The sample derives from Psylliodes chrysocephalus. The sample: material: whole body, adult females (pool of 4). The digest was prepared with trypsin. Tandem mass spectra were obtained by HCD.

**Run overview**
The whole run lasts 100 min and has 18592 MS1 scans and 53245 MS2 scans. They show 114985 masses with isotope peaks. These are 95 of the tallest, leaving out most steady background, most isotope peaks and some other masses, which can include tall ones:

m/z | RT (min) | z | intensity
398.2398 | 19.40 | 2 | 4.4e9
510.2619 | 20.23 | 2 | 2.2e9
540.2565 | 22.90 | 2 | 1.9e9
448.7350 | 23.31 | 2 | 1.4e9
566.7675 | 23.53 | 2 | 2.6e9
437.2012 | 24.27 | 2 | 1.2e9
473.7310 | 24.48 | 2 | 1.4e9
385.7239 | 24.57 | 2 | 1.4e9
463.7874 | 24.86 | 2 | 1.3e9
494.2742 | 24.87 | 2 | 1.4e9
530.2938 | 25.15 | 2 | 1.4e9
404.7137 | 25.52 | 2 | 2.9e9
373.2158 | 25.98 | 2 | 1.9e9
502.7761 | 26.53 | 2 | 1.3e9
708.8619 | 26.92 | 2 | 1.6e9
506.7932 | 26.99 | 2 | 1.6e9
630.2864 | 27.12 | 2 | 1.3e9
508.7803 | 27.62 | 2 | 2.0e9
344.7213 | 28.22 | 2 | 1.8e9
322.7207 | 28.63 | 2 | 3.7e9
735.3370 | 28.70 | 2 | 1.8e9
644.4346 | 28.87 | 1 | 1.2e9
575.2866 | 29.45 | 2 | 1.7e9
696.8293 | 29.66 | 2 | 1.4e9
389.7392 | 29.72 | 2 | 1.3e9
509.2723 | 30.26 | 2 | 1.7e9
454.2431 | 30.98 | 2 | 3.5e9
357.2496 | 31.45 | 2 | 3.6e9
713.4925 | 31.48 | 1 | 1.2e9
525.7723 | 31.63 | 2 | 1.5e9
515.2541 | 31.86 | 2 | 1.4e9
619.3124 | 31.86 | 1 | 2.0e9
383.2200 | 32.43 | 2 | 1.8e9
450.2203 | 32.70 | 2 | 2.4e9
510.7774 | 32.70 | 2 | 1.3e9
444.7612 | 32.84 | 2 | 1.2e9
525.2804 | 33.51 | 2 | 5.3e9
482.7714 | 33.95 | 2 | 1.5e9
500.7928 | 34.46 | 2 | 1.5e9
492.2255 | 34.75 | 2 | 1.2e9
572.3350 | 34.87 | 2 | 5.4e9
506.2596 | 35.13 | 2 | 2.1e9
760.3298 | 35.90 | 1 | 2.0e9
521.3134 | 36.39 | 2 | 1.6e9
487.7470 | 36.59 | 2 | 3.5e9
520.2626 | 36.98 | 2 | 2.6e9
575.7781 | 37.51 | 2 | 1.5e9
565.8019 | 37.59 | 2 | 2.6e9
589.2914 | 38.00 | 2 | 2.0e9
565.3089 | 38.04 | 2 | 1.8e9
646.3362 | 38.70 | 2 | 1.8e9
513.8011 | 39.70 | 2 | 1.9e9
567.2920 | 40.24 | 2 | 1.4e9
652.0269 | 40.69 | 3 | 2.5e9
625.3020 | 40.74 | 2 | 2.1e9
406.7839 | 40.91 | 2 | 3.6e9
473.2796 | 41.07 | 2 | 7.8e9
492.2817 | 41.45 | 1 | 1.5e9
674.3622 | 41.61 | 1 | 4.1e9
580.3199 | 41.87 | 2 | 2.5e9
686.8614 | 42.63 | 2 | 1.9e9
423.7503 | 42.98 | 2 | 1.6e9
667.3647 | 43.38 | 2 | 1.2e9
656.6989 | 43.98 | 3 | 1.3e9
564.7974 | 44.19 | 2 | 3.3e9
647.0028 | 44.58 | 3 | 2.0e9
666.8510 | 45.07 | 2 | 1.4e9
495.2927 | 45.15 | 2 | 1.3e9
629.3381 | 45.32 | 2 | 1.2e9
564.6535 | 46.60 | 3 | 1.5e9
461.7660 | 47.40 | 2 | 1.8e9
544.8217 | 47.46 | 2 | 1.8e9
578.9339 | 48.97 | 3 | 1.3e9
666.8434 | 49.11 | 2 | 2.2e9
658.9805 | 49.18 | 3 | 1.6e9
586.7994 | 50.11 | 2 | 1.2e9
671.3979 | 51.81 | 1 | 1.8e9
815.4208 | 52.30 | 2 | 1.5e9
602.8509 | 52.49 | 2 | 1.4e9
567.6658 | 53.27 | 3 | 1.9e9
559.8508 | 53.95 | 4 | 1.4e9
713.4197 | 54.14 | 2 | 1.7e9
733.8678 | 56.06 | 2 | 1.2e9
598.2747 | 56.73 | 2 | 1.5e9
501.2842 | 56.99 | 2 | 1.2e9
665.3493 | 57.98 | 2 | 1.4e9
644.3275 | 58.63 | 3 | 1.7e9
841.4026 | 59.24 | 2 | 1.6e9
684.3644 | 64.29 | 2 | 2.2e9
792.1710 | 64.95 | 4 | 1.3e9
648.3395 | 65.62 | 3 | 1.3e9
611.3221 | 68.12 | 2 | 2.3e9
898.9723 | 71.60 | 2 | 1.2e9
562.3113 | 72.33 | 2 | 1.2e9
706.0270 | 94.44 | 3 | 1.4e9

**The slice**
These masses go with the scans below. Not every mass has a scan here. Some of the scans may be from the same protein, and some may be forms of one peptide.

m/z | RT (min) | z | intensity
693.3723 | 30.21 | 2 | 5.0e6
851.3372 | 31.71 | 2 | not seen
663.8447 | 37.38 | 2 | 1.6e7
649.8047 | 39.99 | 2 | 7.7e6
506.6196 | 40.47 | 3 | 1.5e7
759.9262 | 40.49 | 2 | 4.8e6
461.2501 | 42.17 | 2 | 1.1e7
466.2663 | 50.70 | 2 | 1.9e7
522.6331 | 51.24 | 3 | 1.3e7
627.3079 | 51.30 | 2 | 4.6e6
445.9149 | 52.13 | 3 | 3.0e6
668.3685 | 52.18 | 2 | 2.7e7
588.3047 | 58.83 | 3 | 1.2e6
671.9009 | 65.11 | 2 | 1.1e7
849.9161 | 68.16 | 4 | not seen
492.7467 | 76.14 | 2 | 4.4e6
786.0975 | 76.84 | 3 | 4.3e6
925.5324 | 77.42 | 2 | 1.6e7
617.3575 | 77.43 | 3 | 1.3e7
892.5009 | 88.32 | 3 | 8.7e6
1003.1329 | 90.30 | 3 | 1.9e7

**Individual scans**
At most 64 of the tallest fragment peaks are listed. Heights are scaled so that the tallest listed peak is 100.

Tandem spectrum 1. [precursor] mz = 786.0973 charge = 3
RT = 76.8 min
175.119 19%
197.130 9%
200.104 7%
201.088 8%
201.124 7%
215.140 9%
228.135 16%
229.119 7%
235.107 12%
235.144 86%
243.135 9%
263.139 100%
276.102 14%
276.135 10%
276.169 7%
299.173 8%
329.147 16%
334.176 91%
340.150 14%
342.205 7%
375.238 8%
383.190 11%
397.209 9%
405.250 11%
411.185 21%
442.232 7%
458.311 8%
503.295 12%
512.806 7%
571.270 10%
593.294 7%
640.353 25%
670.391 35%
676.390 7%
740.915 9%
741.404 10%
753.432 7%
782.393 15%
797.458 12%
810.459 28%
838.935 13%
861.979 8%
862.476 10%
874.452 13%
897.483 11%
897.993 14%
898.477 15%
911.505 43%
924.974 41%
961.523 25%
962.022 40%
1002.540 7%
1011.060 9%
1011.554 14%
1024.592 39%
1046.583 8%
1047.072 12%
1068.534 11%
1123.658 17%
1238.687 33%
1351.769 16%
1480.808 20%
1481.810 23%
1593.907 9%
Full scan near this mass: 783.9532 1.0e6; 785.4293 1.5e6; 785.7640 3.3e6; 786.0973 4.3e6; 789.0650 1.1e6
Top hit: VYAVGAAEIELDVLTGLHQVTR with an M+2 precursor, confident
Protein: Indole-3-acetaldehyde oxidase (PSYICH_LOCUS9388, A0A9P0D117)
Interpreted peaks: y1+ 175.119, y2+ 276.169, y3+ 375.238, y4+ 503.295, y5+ 640.353, y6+ 753.432, y7+ 810.459, y8+ 911.505, y9+ 1024.592, y9++ 512.806, y10+ 1123.658, y11+ 1238.687, y12+ 1351.769, y12++ 676.390, y13+ 1480.808, y13++ 740.915, y14+ 1593.907, y14++ 797.458, y15++ 861.979, y16++ 897.483, y18++ 961.523, y19++ 1011.060, y20++ 1046.583, b2+ 263.139, b3+ 334.176, b9+ 874.452, y19-NH3++ 1002.540, a2+ 235.144, int LT-H2O 197.130, int GAA 200.104, int AE 201.088, int VT 201.124, int LT 215.140, int QV 228.135, int LD 229.119, int YA 235.107, int EI 243.135, int AVGA 299.173, int GAAE 329.147, y15++ iso1 862.476, y18++ iso1 962.022, y19++ iso1 1011.554, y13+ iso1 1481.810

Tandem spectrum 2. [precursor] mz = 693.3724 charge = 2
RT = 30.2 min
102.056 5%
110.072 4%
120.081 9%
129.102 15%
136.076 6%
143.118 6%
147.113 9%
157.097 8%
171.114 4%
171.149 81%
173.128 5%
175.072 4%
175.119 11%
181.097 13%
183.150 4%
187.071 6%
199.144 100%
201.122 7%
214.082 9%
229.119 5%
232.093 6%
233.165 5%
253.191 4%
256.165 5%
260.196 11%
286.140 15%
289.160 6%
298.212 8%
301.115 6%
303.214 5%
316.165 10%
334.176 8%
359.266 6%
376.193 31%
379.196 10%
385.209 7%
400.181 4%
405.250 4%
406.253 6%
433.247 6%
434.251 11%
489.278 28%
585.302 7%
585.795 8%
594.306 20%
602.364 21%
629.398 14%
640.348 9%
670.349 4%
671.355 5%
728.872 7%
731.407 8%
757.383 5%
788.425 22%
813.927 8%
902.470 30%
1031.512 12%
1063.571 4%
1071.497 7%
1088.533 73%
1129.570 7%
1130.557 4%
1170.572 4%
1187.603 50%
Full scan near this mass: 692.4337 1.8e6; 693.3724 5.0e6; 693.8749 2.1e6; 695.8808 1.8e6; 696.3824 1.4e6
Top hit: VVVGENGEILSNR, confident
Protein: Indole-3-acetaldehyde oxidase (PSYICH_LOCUS9388, A0A9P0D117)
Interpreted peaks: y1+ 175.119, y2+ 289.160, y3+ 376.193, y4+ 489.278, y5+ 602.364, y6+ 731.407, y7+ 788.425, y8+ 902.470, y9+ 1031.512, y10+ 1088.533, y11+ 1187.603, y11++ 594.306, b2+ 199.144, b3+ 298.212, y10-NH3+ 1071.497, y11-NH3+ 1170.572, y11-H2O++ 585.302, y11-NH3++ 585.795, a2+ 171.149, int VG-CO 129.102, int VG 157.097, int LS-CO 173.128, int GE 187.071, int LS 201.122, int VVG 256.165, int VGE 286.140, int GEN 301.115, int VVGE 385.209, int VGEN 400.181, immonium E 102.056

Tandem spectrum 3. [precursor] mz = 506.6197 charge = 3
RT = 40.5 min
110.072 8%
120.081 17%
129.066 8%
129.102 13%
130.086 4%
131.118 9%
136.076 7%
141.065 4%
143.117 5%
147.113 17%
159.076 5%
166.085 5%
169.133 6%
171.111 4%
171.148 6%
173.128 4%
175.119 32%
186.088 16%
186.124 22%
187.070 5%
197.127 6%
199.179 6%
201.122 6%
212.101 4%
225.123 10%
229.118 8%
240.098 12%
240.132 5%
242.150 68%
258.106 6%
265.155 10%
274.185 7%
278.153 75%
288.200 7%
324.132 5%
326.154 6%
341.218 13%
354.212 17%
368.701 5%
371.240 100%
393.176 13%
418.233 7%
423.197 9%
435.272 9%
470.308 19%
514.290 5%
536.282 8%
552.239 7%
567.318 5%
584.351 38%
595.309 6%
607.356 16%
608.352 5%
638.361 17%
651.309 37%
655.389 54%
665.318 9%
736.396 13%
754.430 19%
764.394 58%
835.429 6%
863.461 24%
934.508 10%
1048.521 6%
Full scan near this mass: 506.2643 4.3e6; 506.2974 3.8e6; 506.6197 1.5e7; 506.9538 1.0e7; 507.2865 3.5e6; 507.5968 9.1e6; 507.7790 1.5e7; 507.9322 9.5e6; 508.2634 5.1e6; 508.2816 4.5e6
Top hit: VADHIDLVANVPVR, confident
Protein: Indole-3-acetaldehyde oxidase (PSYICH_LOCUS9388, A0A9P0D117)
Interpreted peaks: y1+ 175.119, y2+ 274.185, y3+ 371.240, y3++ 186.124, y4+ 470.308, y5+ 584.351, y6+ 655.389, b2+ 171.111, b4+ 423.197, b4++ 212.101, b5+ 536.282, b6+ 651.309, b6++ 326.154, b7+ 764.394, b8+ 863.461, b9+ 934.508, y3-NH3+ 354.212, y5-NH3+ 567.318, y6-NH3+ 638.361, y11-NH3++ 608.352, a2+ 143.117, a7+ 736.396, int AD-CO 159.076, int VP-CO 169.133, int AN 186.088, int AD 187.070, int VP 197.127, int ID-CO 201.122, int ID 229.118, int ADH 324.132, immonium H 110.072

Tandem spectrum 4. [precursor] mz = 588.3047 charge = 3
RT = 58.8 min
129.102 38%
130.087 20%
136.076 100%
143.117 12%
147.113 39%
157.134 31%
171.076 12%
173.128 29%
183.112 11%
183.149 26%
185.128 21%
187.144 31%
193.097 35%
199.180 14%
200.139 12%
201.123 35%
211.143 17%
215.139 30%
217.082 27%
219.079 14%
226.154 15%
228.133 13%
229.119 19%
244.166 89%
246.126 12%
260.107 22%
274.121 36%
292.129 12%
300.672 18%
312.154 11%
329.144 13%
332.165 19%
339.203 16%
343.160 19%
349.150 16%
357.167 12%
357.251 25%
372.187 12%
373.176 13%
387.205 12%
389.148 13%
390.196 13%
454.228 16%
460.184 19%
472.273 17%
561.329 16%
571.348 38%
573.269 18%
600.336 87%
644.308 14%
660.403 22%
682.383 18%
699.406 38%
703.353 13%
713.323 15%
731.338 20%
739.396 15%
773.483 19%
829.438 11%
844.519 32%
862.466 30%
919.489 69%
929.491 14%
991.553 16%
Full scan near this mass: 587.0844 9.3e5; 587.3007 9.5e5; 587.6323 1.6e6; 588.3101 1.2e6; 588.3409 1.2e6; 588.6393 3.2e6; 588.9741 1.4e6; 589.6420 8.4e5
Top hit: MQEALASIGYQVDLPK, confident
Protein: Uncharacterized protein (PSYICH_LOCUS6138, A0A9P0CTA2)
Interpreted peaks: y1+ 147.113, y2+ 244.166, y3+ 357.251, y4+ 472.273, y5+ 571.348, y6+ 699.406, y7+ 862.466, y8+ 919.489, b2+ 260.107, b3+ 389.148, b4+ 460.184, b5+ 573.269, b6+ 644.308, b7+ 731.338, y1-H2O+ 129.102, y1-NH3+ 130.087, y2-H2O+ 226.154, y6-NH3+ 682.383, b7-H2O+ 713.323, int QEA 329.144, int QVD 343.160, int GYQ 349.150, immonium Y 136.076
Likely also present: LC(+57.02)ISEVETDLPLQDK (3+, m/z 587.30): b2+ 274.121, b3+ 387.205, y3+ 390.196, y5+ 600.336, y8+ 929.491

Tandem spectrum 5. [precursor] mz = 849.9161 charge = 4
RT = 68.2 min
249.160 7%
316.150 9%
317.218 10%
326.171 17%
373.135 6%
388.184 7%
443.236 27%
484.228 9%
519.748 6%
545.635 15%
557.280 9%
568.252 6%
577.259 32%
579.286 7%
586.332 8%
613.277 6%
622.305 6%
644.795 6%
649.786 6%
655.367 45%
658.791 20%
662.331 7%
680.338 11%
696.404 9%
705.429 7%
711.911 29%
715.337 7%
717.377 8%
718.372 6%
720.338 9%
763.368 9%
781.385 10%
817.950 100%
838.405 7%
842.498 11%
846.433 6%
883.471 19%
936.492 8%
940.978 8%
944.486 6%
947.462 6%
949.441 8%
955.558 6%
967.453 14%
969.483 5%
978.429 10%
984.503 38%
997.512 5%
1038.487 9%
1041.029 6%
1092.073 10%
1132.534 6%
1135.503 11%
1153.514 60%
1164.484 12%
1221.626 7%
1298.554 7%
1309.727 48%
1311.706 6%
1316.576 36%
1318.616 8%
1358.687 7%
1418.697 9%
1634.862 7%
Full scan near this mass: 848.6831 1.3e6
Top hit: EALHQTTGEADYISDMPDLPEQLHAAFVVAK, confident
Protein: Indole-3-acetaldehyde oxidase (PSYICH_LOCUS9388, A0A9P0D117)
Interpreted peaks: y3+ 317.218, y7+ 705.429, y8+ 842.498, y12+ 1309.727, y12++ 655.367, y13++ 711.911, y15++ 817.950, y15+++ 545.635, y16++ 883.471, y17++ 940.978, y18++ 984.503, b5+ 579.286, b6+ 680.338, b7+ 781.385, b8+ 838.405, b9+ 967.453, b9++ 484.228, b10+ 1038.487, b10++ 519.748, b11+ 1153.514, b11++ 577.259, b12+ 1316.576, b12++ 658.791, b13++ 715.337, b6-H2O+ 662.331, b7-H2O+ 763.368, b9-H2O+ 949.441, b11-H2O+ 1135.503, b11-H2O++ 568.252, b12-H2O+ 1298.554, b12-H2O++ 649.786, int ISD 316.150, int PDL 326.171, int GEAD 373.135, int QTTG 388.184

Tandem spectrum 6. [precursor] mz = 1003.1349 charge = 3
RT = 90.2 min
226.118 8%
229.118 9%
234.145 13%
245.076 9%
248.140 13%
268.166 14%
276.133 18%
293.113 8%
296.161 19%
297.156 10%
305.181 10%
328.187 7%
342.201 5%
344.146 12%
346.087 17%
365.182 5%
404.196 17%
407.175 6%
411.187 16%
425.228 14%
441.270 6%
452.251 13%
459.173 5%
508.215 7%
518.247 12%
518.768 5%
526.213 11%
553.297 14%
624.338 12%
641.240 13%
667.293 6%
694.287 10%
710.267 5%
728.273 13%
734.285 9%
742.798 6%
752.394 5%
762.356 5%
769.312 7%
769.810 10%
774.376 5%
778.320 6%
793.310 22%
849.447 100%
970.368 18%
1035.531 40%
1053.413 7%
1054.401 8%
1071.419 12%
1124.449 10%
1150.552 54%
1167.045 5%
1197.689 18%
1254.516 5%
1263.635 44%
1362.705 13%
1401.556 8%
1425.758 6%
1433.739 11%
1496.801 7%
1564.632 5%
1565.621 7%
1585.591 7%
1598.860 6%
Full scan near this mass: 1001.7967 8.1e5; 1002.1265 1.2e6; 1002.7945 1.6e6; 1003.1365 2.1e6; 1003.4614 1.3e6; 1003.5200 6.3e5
Top hit: no reliable match

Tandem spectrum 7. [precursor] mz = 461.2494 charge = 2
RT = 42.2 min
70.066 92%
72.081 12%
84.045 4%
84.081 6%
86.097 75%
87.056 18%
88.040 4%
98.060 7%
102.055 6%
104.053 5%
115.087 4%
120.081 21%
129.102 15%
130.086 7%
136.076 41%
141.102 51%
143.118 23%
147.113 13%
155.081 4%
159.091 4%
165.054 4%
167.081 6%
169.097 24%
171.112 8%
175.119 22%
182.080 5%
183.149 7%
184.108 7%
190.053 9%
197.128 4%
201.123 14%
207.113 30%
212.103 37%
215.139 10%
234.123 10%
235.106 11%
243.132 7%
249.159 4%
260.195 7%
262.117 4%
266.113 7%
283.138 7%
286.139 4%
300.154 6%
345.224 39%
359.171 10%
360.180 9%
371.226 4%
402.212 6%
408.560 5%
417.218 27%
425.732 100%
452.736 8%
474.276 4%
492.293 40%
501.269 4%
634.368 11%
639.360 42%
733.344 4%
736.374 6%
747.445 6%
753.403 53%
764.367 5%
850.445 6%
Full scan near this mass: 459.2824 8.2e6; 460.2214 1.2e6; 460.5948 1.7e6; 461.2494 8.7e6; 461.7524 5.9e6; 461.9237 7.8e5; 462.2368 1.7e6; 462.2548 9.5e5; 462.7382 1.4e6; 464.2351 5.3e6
Top hit: APNFFGIR, confident
Protein: Putative inorganic phosphate cotransporter (PSYICH_LOCUS8770, A0A9P0CY07)
Interpreted peaks: y1+ 175.119, y3+ 345.224, y4+ 492.293, y5+ 639.360, y6+ 753.403, y7++ 425.732, b2+ 169.097, b3+ 283.138, y6-NH3+ 736.374, y7-NH3++ 417.218, b3-NH3+ 266.113, a2+ 141.102, precursor-NH3++ 452.736, int GI-CO 143.118, int GI 171.112, int PN-CO 184.108, int PN 212.103, int NF-CO 234.123, int NF 262.117, int PNF 359.171, immonium P 70.066, immonium L/I 86.097, immonium N 87.056, immonium F 120.081

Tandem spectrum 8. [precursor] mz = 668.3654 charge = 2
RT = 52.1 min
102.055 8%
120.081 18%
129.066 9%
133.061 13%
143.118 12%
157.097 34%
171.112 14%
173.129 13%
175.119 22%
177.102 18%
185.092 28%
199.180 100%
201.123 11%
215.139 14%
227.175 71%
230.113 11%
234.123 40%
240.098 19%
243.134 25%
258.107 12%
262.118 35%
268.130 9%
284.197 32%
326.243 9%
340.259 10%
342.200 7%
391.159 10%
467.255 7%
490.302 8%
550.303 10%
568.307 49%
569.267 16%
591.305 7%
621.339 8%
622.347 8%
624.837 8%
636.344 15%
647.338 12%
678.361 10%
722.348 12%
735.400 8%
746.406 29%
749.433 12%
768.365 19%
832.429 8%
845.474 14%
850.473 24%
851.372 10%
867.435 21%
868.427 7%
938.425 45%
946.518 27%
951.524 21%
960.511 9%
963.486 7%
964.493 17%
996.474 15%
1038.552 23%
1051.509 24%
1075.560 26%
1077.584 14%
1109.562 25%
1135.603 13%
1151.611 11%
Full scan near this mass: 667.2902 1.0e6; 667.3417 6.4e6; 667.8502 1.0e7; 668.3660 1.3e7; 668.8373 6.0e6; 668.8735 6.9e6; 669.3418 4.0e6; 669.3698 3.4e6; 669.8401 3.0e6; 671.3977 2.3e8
Top hit: LSPSTTLNSFLR, confident
Protein: Indole-3-acetaldehyde oxidase (PSYICH_LOCUS9388, A0A9P0D117)
Interpreted peaks: y1+ 175.119, y5+ 636.344, y6+ 749.433, y7+ 850.473, y8+ 951.524, y9+ 1038.552, y10+ 1135.603, y10++ 568.307, b2+ 201.123, y8-H2O++ 467.255, a2+ 173.129, immonium F 120.081

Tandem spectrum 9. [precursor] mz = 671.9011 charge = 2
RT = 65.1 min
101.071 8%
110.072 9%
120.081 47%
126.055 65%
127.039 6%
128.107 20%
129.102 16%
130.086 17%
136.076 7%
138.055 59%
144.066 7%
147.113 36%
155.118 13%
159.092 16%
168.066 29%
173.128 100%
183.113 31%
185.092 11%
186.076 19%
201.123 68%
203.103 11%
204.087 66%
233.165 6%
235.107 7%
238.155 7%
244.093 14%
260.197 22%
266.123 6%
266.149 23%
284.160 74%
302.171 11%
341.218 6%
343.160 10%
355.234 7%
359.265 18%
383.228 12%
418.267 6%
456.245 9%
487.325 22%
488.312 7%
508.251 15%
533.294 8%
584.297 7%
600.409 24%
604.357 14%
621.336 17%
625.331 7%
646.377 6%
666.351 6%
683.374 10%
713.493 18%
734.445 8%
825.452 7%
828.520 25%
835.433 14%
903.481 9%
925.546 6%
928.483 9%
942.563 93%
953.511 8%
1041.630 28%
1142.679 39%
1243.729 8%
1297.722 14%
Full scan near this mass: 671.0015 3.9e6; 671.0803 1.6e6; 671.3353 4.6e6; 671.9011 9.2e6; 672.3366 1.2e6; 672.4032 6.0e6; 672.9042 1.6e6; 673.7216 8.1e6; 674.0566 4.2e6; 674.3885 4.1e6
Top hit: VTTVNDLLQVIK, confident
Protein: Indole-3-acetaldehyde oxidase (PSYICH_LOCUS9388, A0A9P0D117)
Interpreted peaks: y1+ 147.113, y2+ 260.197, y3+ 359.265, y4+ 487.325, y5+ 600.409, y6+ 713.493, y7+ 828.520, y8+ 942.563, y9+ 1041.630, y10+ 1142.679, y11+ 1243.729, b2+ 201.123, b3+ 302.171, y1-H2O+ 129.102, y1-NH3+ 130.086, b2-H2O+ 183.113, b3-H2O+ 284.160, b4-H2O+ 383.228, a2+ 173.128, int TT-H2O 185.092, int TT 203.103, int LQV 341.218, int NDL 343.160, int LLQ 355.234, int NDLL 456.245, immonium Q 101.071

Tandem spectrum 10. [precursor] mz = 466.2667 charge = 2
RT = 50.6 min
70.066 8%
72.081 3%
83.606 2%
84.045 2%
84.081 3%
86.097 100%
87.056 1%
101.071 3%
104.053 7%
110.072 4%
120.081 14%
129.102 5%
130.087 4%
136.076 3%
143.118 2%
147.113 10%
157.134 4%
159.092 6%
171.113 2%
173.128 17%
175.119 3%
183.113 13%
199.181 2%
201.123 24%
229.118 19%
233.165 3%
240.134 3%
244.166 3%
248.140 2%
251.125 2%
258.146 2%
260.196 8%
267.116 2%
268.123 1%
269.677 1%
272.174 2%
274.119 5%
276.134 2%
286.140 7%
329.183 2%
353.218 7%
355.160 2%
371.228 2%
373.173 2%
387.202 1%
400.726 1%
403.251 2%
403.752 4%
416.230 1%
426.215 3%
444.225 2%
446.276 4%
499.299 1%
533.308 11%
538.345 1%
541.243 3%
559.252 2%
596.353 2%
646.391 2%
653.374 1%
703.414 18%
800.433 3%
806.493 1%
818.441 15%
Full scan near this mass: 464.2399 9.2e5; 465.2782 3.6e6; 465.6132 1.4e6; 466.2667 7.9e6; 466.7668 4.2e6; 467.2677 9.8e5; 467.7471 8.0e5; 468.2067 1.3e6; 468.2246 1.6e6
Top hit: LDGLSWIK, confident
Protein: Indole-3-acetaldehyde oxidase (PSYICH_LOCUS9388, A0A9P0D117)
Interpreted peaks: y1+ 147.113, y2+ 260.196, y3+ 446.276, y4+ 533.308, y5+ 646.391, y6+ 703.414, y7+ 818.441, b2+ 229.118, b3+ 286.140, y1-H2O+ 129.102, y1-NH3+ 130.087, y7-H2O+ 800.433, a2+ 201.123, a3+ 258.146, int GL-CO 143.118, int GL 171.113, int SW 274.119, int DGLS 373.173, int LSW 387.202, int GLSW 444.225, immonium K-NH3 84.081, immonium L/I 86.097, immonium W 159.092

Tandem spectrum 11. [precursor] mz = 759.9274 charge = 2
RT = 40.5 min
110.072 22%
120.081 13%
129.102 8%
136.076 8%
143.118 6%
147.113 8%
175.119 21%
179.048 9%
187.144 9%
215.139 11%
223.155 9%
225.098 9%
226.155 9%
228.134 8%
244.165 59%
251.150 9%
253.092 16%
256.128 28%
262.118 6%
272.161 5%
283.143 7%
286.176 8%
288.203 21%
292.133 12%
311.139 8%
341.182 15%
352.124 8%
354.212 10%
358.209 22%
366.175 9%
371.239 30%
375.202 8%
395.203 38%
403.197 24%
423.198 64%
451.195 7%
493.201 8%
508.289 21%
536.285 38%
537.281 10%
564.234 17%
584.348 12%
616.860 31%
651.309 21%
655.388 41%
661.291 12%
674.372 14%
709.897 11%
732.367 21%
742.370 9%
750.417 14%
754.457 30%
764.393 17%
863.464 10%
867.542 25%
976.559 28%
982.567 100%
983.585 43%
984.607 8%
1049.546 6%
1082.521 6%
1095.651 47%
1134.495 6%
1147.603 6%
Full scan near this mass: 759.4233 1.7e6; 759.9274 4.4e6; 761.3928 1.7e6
Top hit: VADHIDLVANVPVR with an M+1 precursor, confident
Protein: Indole-3-acetaldehyde oxidase (PSYICH_LOCUS9388, A0A9P0D117)
Interpreted peaks: y1+ 175.119, y3+ 371.239, y5+ 584.348, y6+ 655.388, y7+ 754.457, y8+ 867.542, y9+ 982.567, y10+ 1095.651, y11++ 616.860, y12++ 674.372, y13++ 709.897, b4+ 423.198, b5+ 536.285, b6+ 651.309, b7+ 764.393, b8+ 863.464, b11+ 1147.603, y3-NH3+ 354.212, a2+ 143.118, a4+ 395.203, a5+ 508.289, precursor-H2O++ 750.417, int HI-CO 223.155, int DH-CO 225.098, int HI 251.150, int DH 253.092, int DHI 366.175, immonium H 110.072

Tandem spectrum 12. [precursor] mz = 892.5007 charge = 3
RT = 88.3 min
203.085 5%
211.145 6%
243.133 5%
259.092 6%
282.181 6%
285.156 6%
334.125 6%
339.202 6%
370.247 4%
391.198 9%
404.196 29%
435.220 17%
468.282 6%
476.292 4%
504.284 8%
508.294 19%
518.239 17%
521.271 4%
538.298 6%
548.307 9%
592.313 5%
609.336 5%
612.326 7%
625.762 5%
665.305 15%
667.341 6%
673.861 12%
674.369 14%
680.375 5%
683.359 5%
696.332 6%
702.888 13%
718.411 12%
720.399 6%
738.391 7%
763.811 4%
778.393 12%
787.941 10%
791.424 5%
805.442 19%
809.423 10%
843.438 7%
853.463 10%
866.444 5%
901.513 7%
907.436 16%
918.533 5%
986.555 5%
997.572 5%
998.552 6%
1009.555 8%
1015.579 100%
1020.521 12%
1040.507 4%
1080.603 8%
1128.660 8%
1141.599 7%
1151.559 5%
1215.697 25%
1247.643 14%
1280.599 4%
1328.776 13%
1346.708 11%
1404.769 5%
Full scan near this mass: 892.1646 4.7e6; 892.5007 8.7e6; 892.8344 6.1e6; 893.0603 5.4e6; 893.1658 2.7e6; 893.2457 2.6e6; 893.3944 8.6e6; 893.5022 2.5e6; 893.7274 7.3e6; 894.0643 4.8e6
Top hit: IGSFVYAAGPLGNVISLPLSGLISNSK with an M+1 precursor, confident
Protein: Putative inorganic phosphate cotransporter (PSYICH_LOCUS8770, A0A9P0CY07)
Interpreted peaks: y4+ 435.220, y5+ 548.307, y7+ 718.411, y8+ 805.442, y9+ 918.533, y10+ 1015.579, y10++ 508.294, y11+ 1128.660, y12+ 1215.697, y13+ 1328.776, b5+ 504.284, b6+ 667.341, b7+ 738.391, b8+ 809.423, b9+ 866.444, b13+ 1247.643, b14+ 1346.708, y9-NH3+ 901.513, y10-H2O+ 997.572, y10-NH3+ 998.552, int PL 211.145, int LGN 285.156, int AGPL 339.202, int GSFV 391.198, int PLSGL 468.282

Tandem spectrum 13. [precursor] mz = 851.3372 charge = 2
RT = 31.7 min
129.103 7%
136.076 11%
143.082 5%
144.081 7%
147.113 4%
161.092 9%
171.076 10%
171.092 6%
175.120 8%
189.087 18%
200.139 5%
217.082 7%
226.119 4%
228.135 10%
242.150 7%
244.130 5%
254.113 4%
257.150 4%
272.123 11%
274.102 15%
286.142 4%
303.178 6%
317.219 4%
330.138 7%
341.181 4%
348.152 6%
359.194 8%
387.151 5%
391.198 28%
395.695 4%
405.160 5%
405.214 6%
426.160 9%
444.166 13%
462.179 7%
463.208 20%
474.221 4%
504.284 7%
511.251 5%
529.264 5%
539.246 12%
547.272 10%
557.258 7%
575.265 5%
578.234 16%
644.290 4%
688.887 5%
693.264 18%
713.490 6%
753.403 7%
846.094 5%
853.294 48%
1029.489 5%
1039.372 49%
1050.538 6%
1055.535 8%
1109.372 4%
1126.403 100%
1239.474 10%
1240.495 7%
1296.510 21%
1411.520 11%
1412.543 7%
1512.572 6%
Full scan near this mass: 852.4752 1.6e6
Top hit: not identified

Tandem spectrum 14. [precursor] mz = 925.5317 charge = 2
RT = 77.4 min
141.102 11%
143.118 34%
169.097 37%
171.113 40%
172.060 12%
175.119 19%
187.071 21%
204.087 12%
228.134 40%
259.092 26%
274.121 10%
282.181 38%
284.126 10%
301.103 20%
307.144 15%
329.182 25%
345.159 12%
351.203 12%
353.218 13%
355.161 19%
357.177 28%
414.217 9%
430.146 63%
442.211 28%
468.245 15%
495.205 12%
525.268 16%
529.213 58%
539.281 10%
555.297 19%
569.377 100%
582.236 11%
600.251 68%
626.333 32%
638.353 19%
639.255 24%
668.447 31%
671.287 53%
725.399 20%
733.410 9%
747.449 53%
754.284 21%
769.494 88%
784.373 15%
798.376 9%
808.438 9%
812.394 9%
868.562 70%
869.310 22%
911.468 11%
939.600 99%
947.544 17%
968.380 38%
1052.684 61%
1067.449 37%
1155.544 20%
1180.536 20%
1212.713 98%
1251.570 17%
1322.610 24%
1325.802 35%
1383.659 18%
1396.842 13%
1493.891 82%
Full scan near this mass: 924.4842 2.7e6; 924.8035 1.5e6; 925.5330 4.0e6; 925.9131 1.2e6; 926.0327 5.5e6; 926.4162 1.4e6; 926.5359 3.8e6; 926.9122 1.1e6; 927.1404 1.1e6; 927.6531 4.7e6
Top hit: AVGEPALC(+57.02)LAVTVPLAIR, confident
Protein: Indole-3-acetaldehyde oxidase (PSYICH_LOCUS9388, A0A9P0D117)
Interpreted peaks: y1+ 175.119, y5+ 569.377, y6+ 668.447, y7+ 769.494, y8+ 868.562, y9+ 939.600, y10+ 1052.684, y11+ 1212.713, y12+ 1325.802, y13+ 1396.842, y14+ 1493.891, y14++ 747.449, b2+ 171.113, b3+ 228.134, b4+ 357.177, b6+ 525.268, b7+ 638.353, b8+ 798.376, b9+ 911.468, a2+ 143.118, a4+ 329.182, int PA-CO 141.102, int PA 169.097, int GE 187.071, int LC(+57.02) 274.121, int PAL 282.181, int GEP 284.126, int ALC(+57.02) 345.159, int GEPA 355.161, int PALC(+57.02) 442.211, int PALC(+57.02)L 555.297, int PALC(+57.02)LA 626.333

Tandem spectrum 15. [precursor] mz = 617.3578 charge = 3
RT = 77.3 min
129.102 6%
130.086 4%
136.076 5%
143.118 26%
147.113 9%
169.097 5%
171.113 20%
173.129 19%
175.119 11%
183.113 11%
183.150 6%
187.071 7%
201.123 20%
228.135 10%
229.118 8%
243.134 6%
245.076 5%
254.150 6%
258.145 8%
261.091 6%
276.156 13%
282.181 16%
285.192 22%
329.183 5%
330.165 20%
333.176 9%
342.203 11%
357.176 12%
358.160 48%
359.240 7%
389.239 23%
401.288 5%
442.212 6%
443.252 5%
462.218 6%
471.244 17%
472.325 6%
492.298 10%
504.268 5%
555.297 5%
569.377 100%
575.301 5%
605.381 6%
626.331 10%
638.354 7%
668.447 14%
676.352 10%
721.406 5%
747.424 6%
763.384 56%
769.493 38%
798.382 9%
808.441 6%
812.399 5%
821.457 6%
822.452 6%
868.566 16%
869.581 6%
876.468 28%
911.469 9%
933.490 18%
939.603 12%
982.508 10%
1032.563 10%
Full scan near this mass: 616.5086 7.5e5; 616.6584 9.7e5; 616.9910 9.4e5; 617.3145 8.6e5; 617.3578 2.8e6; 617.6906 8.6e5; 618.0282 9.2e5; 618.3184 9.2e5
Same neutral mass as scan 14, at another charge and at about the same time. Recurring here: scan 14's b8+, b9+, y1+, y5+, y6+, y7+, y8+ and y9+.
Top hit: AVGEPALC(+57.02)LAVTVPLAIR, confident
Protein: Indole-3-acetaldehyde oxidase (PSYICH_LOCUS9388, A0A9P0D117)
Interpreted peaks: y1+ 175.119, y3+ 359.240, y4+ 472.325, y5+ 569.377, y5++ 285.192, y6+ 668.447, y7+ 769.493, y8+ 868.566, y9+ 939.603, b2+ 171.113, b3+ 228.135, b4+ 357.176, b7+ 638.354, b8+ 798.382, b9+ 911.469, b10+ 982.508, a2+ 143.118, a4+ 329.183, int PAL 282.181, int PALC(+57.02) 442.212, int PALC(+57.02)L 555.297, int PALC(+57.02)LA 626.331

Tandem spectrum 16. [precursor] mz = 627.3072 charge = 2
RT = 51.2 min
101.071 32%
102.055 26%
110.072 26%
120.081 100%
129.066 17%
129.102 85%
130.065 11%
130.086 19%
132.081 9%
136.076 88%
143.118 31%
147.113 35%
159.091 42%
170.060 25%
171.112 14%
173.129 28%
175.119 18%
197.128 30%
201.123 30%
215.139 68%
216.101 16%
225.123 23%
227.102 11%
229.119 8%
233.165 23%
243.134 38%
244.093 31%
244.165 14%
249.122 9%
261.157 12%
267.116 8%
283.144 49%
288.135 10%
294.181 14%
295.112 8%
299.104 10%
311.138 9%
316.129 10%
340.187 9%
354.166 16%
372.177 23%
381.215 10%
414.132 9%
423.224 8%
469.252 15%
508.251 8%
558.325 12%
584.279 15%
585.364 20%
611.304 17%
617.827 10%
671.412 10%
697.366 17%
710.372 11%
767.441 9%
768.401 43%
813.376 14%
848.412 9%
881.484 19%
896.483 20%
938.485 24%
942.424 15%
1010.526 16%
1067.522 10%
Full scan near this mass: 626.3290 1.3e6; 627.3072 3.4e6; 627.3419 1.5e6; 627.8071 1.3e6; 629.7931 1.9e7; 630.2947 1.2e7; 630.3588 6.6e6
Top hit: WEDLVTESFK, confident
Protein: Indole-3-acetaldehyde oxidase (PSYICH_LOCUS9388, A0A9P0D117)
Interpreted peaks: y1+ 147.113, y2+ 294.181, y3+ 381.215, y5+ 611.304, y6+ 710.372, y8+ 938.485, y9+ 1067.522, b2+ 316.129, y1-H2O+ 129.102, y1-NH3+ 130.086, b8-H2O+ 942.424, a2+ 288.135, immonium E 102.055, immonium F 120.081, immonium W 159.091

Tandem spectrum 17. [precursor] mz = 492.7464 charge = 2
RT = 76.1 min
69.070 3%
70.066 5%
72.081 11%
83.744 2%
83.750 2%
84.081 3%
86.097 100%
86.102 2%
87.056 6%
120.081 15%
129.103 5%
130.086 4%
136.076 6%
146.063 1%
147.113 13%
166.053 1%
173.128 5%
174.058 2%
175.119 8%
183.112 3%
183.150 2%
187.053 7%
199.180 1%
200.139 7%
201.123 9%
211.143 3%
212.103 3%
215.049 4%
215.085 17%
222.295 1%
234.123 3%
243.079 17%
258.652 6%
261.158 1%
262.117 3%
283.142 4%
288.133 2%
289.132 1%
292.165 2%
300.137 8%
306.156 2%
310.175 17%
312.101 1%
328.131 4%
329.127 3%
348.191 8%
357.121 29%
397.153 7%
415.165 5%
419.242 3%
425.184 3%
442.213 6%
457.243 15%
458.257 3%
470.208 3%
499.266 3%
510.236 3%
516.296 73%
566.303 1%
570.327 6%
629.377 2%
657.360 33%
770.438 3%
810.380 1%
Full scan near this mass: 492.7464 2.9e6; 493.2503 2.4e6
Top hit: C(+39.99)AISLFYK, likely
Protein: Indole-3-acetaldehyde oxidase (PSYICH_LOCUS9388, A0A9P0D117), if the peptide is right
Interpreted peaks: y1+ 147.113, y2+ 310.175, y3+ 457.243, y4+ 570.327, y5+ 657.360, y6+ 770.438, b2+ 215.049, b3+ 328.131, b4+ 415.165, y1-H2O+ 129.103, y1-NH3+ 130.086, y2-H2O+ 292.165, b4-H2O+ 397.153, b5-H2O+ 510.236, a2+ 187.053, a3+ 300.137, int IS-CO 173.128, int IS-H2O 183.112, int IS 201.123, int LF 261.158, int SLF 348.191, immonium K-NH3 84.081, immonium L/I 86.097, immonium F 120.081, immonium Y 136.076

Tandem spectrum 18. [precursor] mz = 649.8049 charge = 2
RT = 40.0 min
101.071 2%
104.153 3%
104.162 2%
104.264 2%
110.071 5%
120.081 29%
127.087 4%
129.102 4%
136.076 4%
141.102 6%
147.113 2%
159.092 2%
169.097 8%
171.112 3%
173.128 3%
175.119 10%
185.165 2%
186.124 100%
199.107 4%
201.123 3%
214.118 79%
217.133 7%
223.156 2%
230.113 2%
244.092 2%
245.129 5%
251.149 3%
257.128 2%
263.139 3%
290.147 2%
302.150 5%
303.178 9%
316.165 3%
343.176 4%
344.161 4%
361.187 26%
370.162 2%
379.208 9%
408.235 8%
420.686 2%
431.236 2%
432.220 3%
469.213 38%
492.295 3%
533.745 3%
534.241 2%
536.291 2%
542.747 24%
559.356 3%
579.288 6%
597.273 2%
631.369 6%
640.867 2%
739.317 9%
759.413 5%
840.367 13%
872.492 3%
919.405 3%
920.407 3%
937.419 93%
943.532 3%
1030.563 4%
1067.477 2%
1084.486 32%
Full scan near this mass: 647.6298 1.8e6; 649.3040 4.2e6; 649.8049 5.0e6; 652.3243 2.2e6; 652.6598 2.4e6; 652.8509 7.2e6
Top hit: NVFPTC(+57.02)FEGAR with an M+1 precursor, confident
Protein: Uncharacterized protein (PSYICH_LOCUS6138, A0A9P0CTA2)
Interpreted peaks: y1+ 175.119, y3+ 303.178, y4+ 432.220, y5+ 579.288, y5++ 290.147, y6+ 739.317, y6++ 370.162, y7+ 840.367, y7++ 420.686, y8+ 937.419, y8++ 469.213, y9+ 1084.486, y9++ 542.747, b2+ 214.118, b3+ 361.187, y8-H2O+ 919.405, y9-H2O++ 533.745, b3-H2O+ 343.176, b3-NH3+ 344.161, a2+ 186.124, int PT-CO 171.112, int PT 199.107, int FP-CO 217.133, int FP 245.129, immonium F 120.081, y8-H2O+ iso1 920.407

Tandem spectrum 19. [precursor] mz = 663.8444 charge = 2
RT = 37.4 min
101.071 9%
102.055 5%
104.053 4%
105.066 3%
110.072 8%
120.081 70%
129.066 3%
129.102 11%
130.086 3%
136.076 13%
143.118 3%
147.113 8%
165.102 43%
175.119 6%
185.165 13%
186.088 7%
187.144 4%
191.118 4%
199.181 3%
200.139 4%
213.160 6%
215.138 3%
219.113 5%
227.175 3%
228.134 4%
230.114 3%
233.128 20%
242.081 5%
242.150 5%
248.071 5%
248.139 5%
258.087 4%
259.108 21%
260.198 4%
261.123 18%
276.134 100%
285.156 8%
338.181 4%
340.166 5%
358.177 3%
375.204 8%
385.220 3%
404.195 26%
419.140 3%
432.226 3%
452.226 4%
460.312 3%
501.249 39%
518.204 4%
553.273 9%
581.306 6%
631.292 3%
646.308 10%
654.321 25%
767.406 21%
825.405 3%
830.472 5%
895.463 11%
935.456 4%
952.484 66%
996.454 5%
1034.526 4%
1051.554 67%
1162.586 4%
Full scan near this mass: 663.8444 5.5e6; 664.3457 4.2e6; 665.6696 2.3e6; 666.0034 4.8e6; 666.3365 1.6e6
Top hit: FQVGQLTTNYR, confident
Protein: Uncharacterized protein (PSYICH_LOCUS6138, A0A9P0CTA2)
Interpreted peaks: y1+ 175.119, y2+ 338.181, y3+ 452.226, y4+ 553.273, y5+ 654.321, y6+ 767.406, y7+ 895.463, y8+ 952.484, y9+ 1051.554, b2+ 276.134, b3+ 375.204, b4+ 432.226, y8-NH3+ 935.456, y9-NH3+ 1034.526, y10-NH3+ 1162.586, y10-H2O++ 581.306, b2-NH3+ 259.108, b3-NH3+ 358.177, a2+ 248.139, int GQ 186.088, int LT-CO 187.144, int QV-CO 200.139, int LT 215.138, int QV 228.134, int QL 242.150, int QVG 285.156, immonium Q 101.071, immonium F 120.081, immonium Y 136.076

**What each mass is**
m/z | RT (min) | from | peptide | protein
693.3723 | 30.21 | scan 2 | VVVGENGEILSNR | Indole-3-acetaldehyde oxidase (A0A9P0D117)
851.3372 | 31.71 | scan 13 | unlabelled | -
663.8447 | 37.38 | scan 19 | FQVGQLTTNYR | Uncharacterized protein (A0A9P0CTA2)
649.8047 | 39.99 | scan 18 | NVFPTC(+57.02)FEGAR with an M+1 precursor | Uncharacterized protein (A0A9P0CTA2)
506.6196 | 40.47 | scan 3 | VADHIDLVANVPVR | Indole-3-acetaldehyde oxidase (A0A9P0D117)
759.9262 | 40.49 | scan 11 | VADHIDLVANVPVR with an M+1 precursor | Indole-3-acetaldehyde oxidase (A0A9P0D117)
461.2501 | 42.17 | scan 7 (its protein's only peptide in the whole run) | APNFFGIR | Putative inorganic phosphate cotransporter (A0A9P0CY07) (rests on one peptide)
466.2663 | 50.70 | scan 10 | LDGLSWIK | Indole-3-acetaldehyde oxidase (A0A9P0D117)
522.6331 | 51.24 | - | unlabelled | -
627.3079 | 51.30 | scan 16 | WEDLVTESFK | Indole-3-acetaldehyde oxidase (A0A9P0D117)
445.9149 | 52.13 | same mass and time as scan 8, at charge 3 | LSPSTTLNSFLR | Indole-3-acetaldehyde oxidase (A0A9P0D117)
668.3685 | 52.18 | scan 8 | LSPSTTLNSFLR | Indole-3-acetaldehyde oxidase (A0A9P0D117)
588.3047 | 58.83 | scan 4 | MQEALASIGYQVDLPK | Uncharacterized protein (A0A9P0CTA2)
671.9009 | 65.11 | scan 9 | VTTVNDLLQVIK | Indole-3-acetaldehyde oxidase (A0A9P0D117)
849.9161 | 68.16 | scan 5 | EALHQTTGEADYISDMPDLPEQLHAAFVVAK | Indole-3-acetaldehyde oxidase (A0A9P0D117)
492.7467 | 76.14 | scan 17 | C(+39.99)AISLFYK (uncertain) | Indole-3-acetaldehyde oxidase (A0A9P0D117), if the peptide is right
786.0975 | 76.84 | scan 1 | VYAVGAAEIELDVLTGLHQVTR with an M+2 precursor | Indole-3-acetaldehyde oxidase (A0A9P0D117)
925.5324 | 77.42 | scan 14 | AVGEPALC(+57.02)LAVTVPLAIR | Indole-3-acetaldehyde oxidase (A0A9P0D117)
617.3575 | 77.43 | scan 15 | AVGEPALC(+57.02)LAVTVPLAIR | Indole-3-acetaldehyde oxidase (A0A9P0D117)
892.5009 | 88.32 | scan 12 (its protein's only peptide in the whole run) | IGSFVYAAGPLGNVISLPLSGLISNSK with an M+1 precursor | Putative inorganic phosphate cotransporter (A0A9P0CY07) (rests on one peptide)
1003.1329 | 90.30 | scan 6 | unlabelled | -

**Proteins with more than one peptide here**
- Scans 1, 2, 3, 5, 8, 9, 10, 11, 14, 15 and 16: 9 peptides of Indole-3-acetaldehyde oxidase (PSYICH_LOCUS9388, A0A9P0D117). These scans cover residues 53-64, 237-256, 340-353, 576-606, 1099-1108, 1131-1152, 1188-1200 and 1235-1252 of its 1294 residues. Scan 17 may belong here too.
- Scans 4, 18 and 19: 3 peptides of Uncharacterized protein (PSYICH_LOCUS6138, A0A9P0CTA2). These scans cover residues 46-56, 139-149 and 251-266 of its 318 residues.
- Scans 7 and 12: 2 peptides of Putative inorganic phosphate cotransporter (PSYICH_LOCUS8770, A0A9P0CY07). These scans cover residues 12-19 and 158-184 of its 488 residues.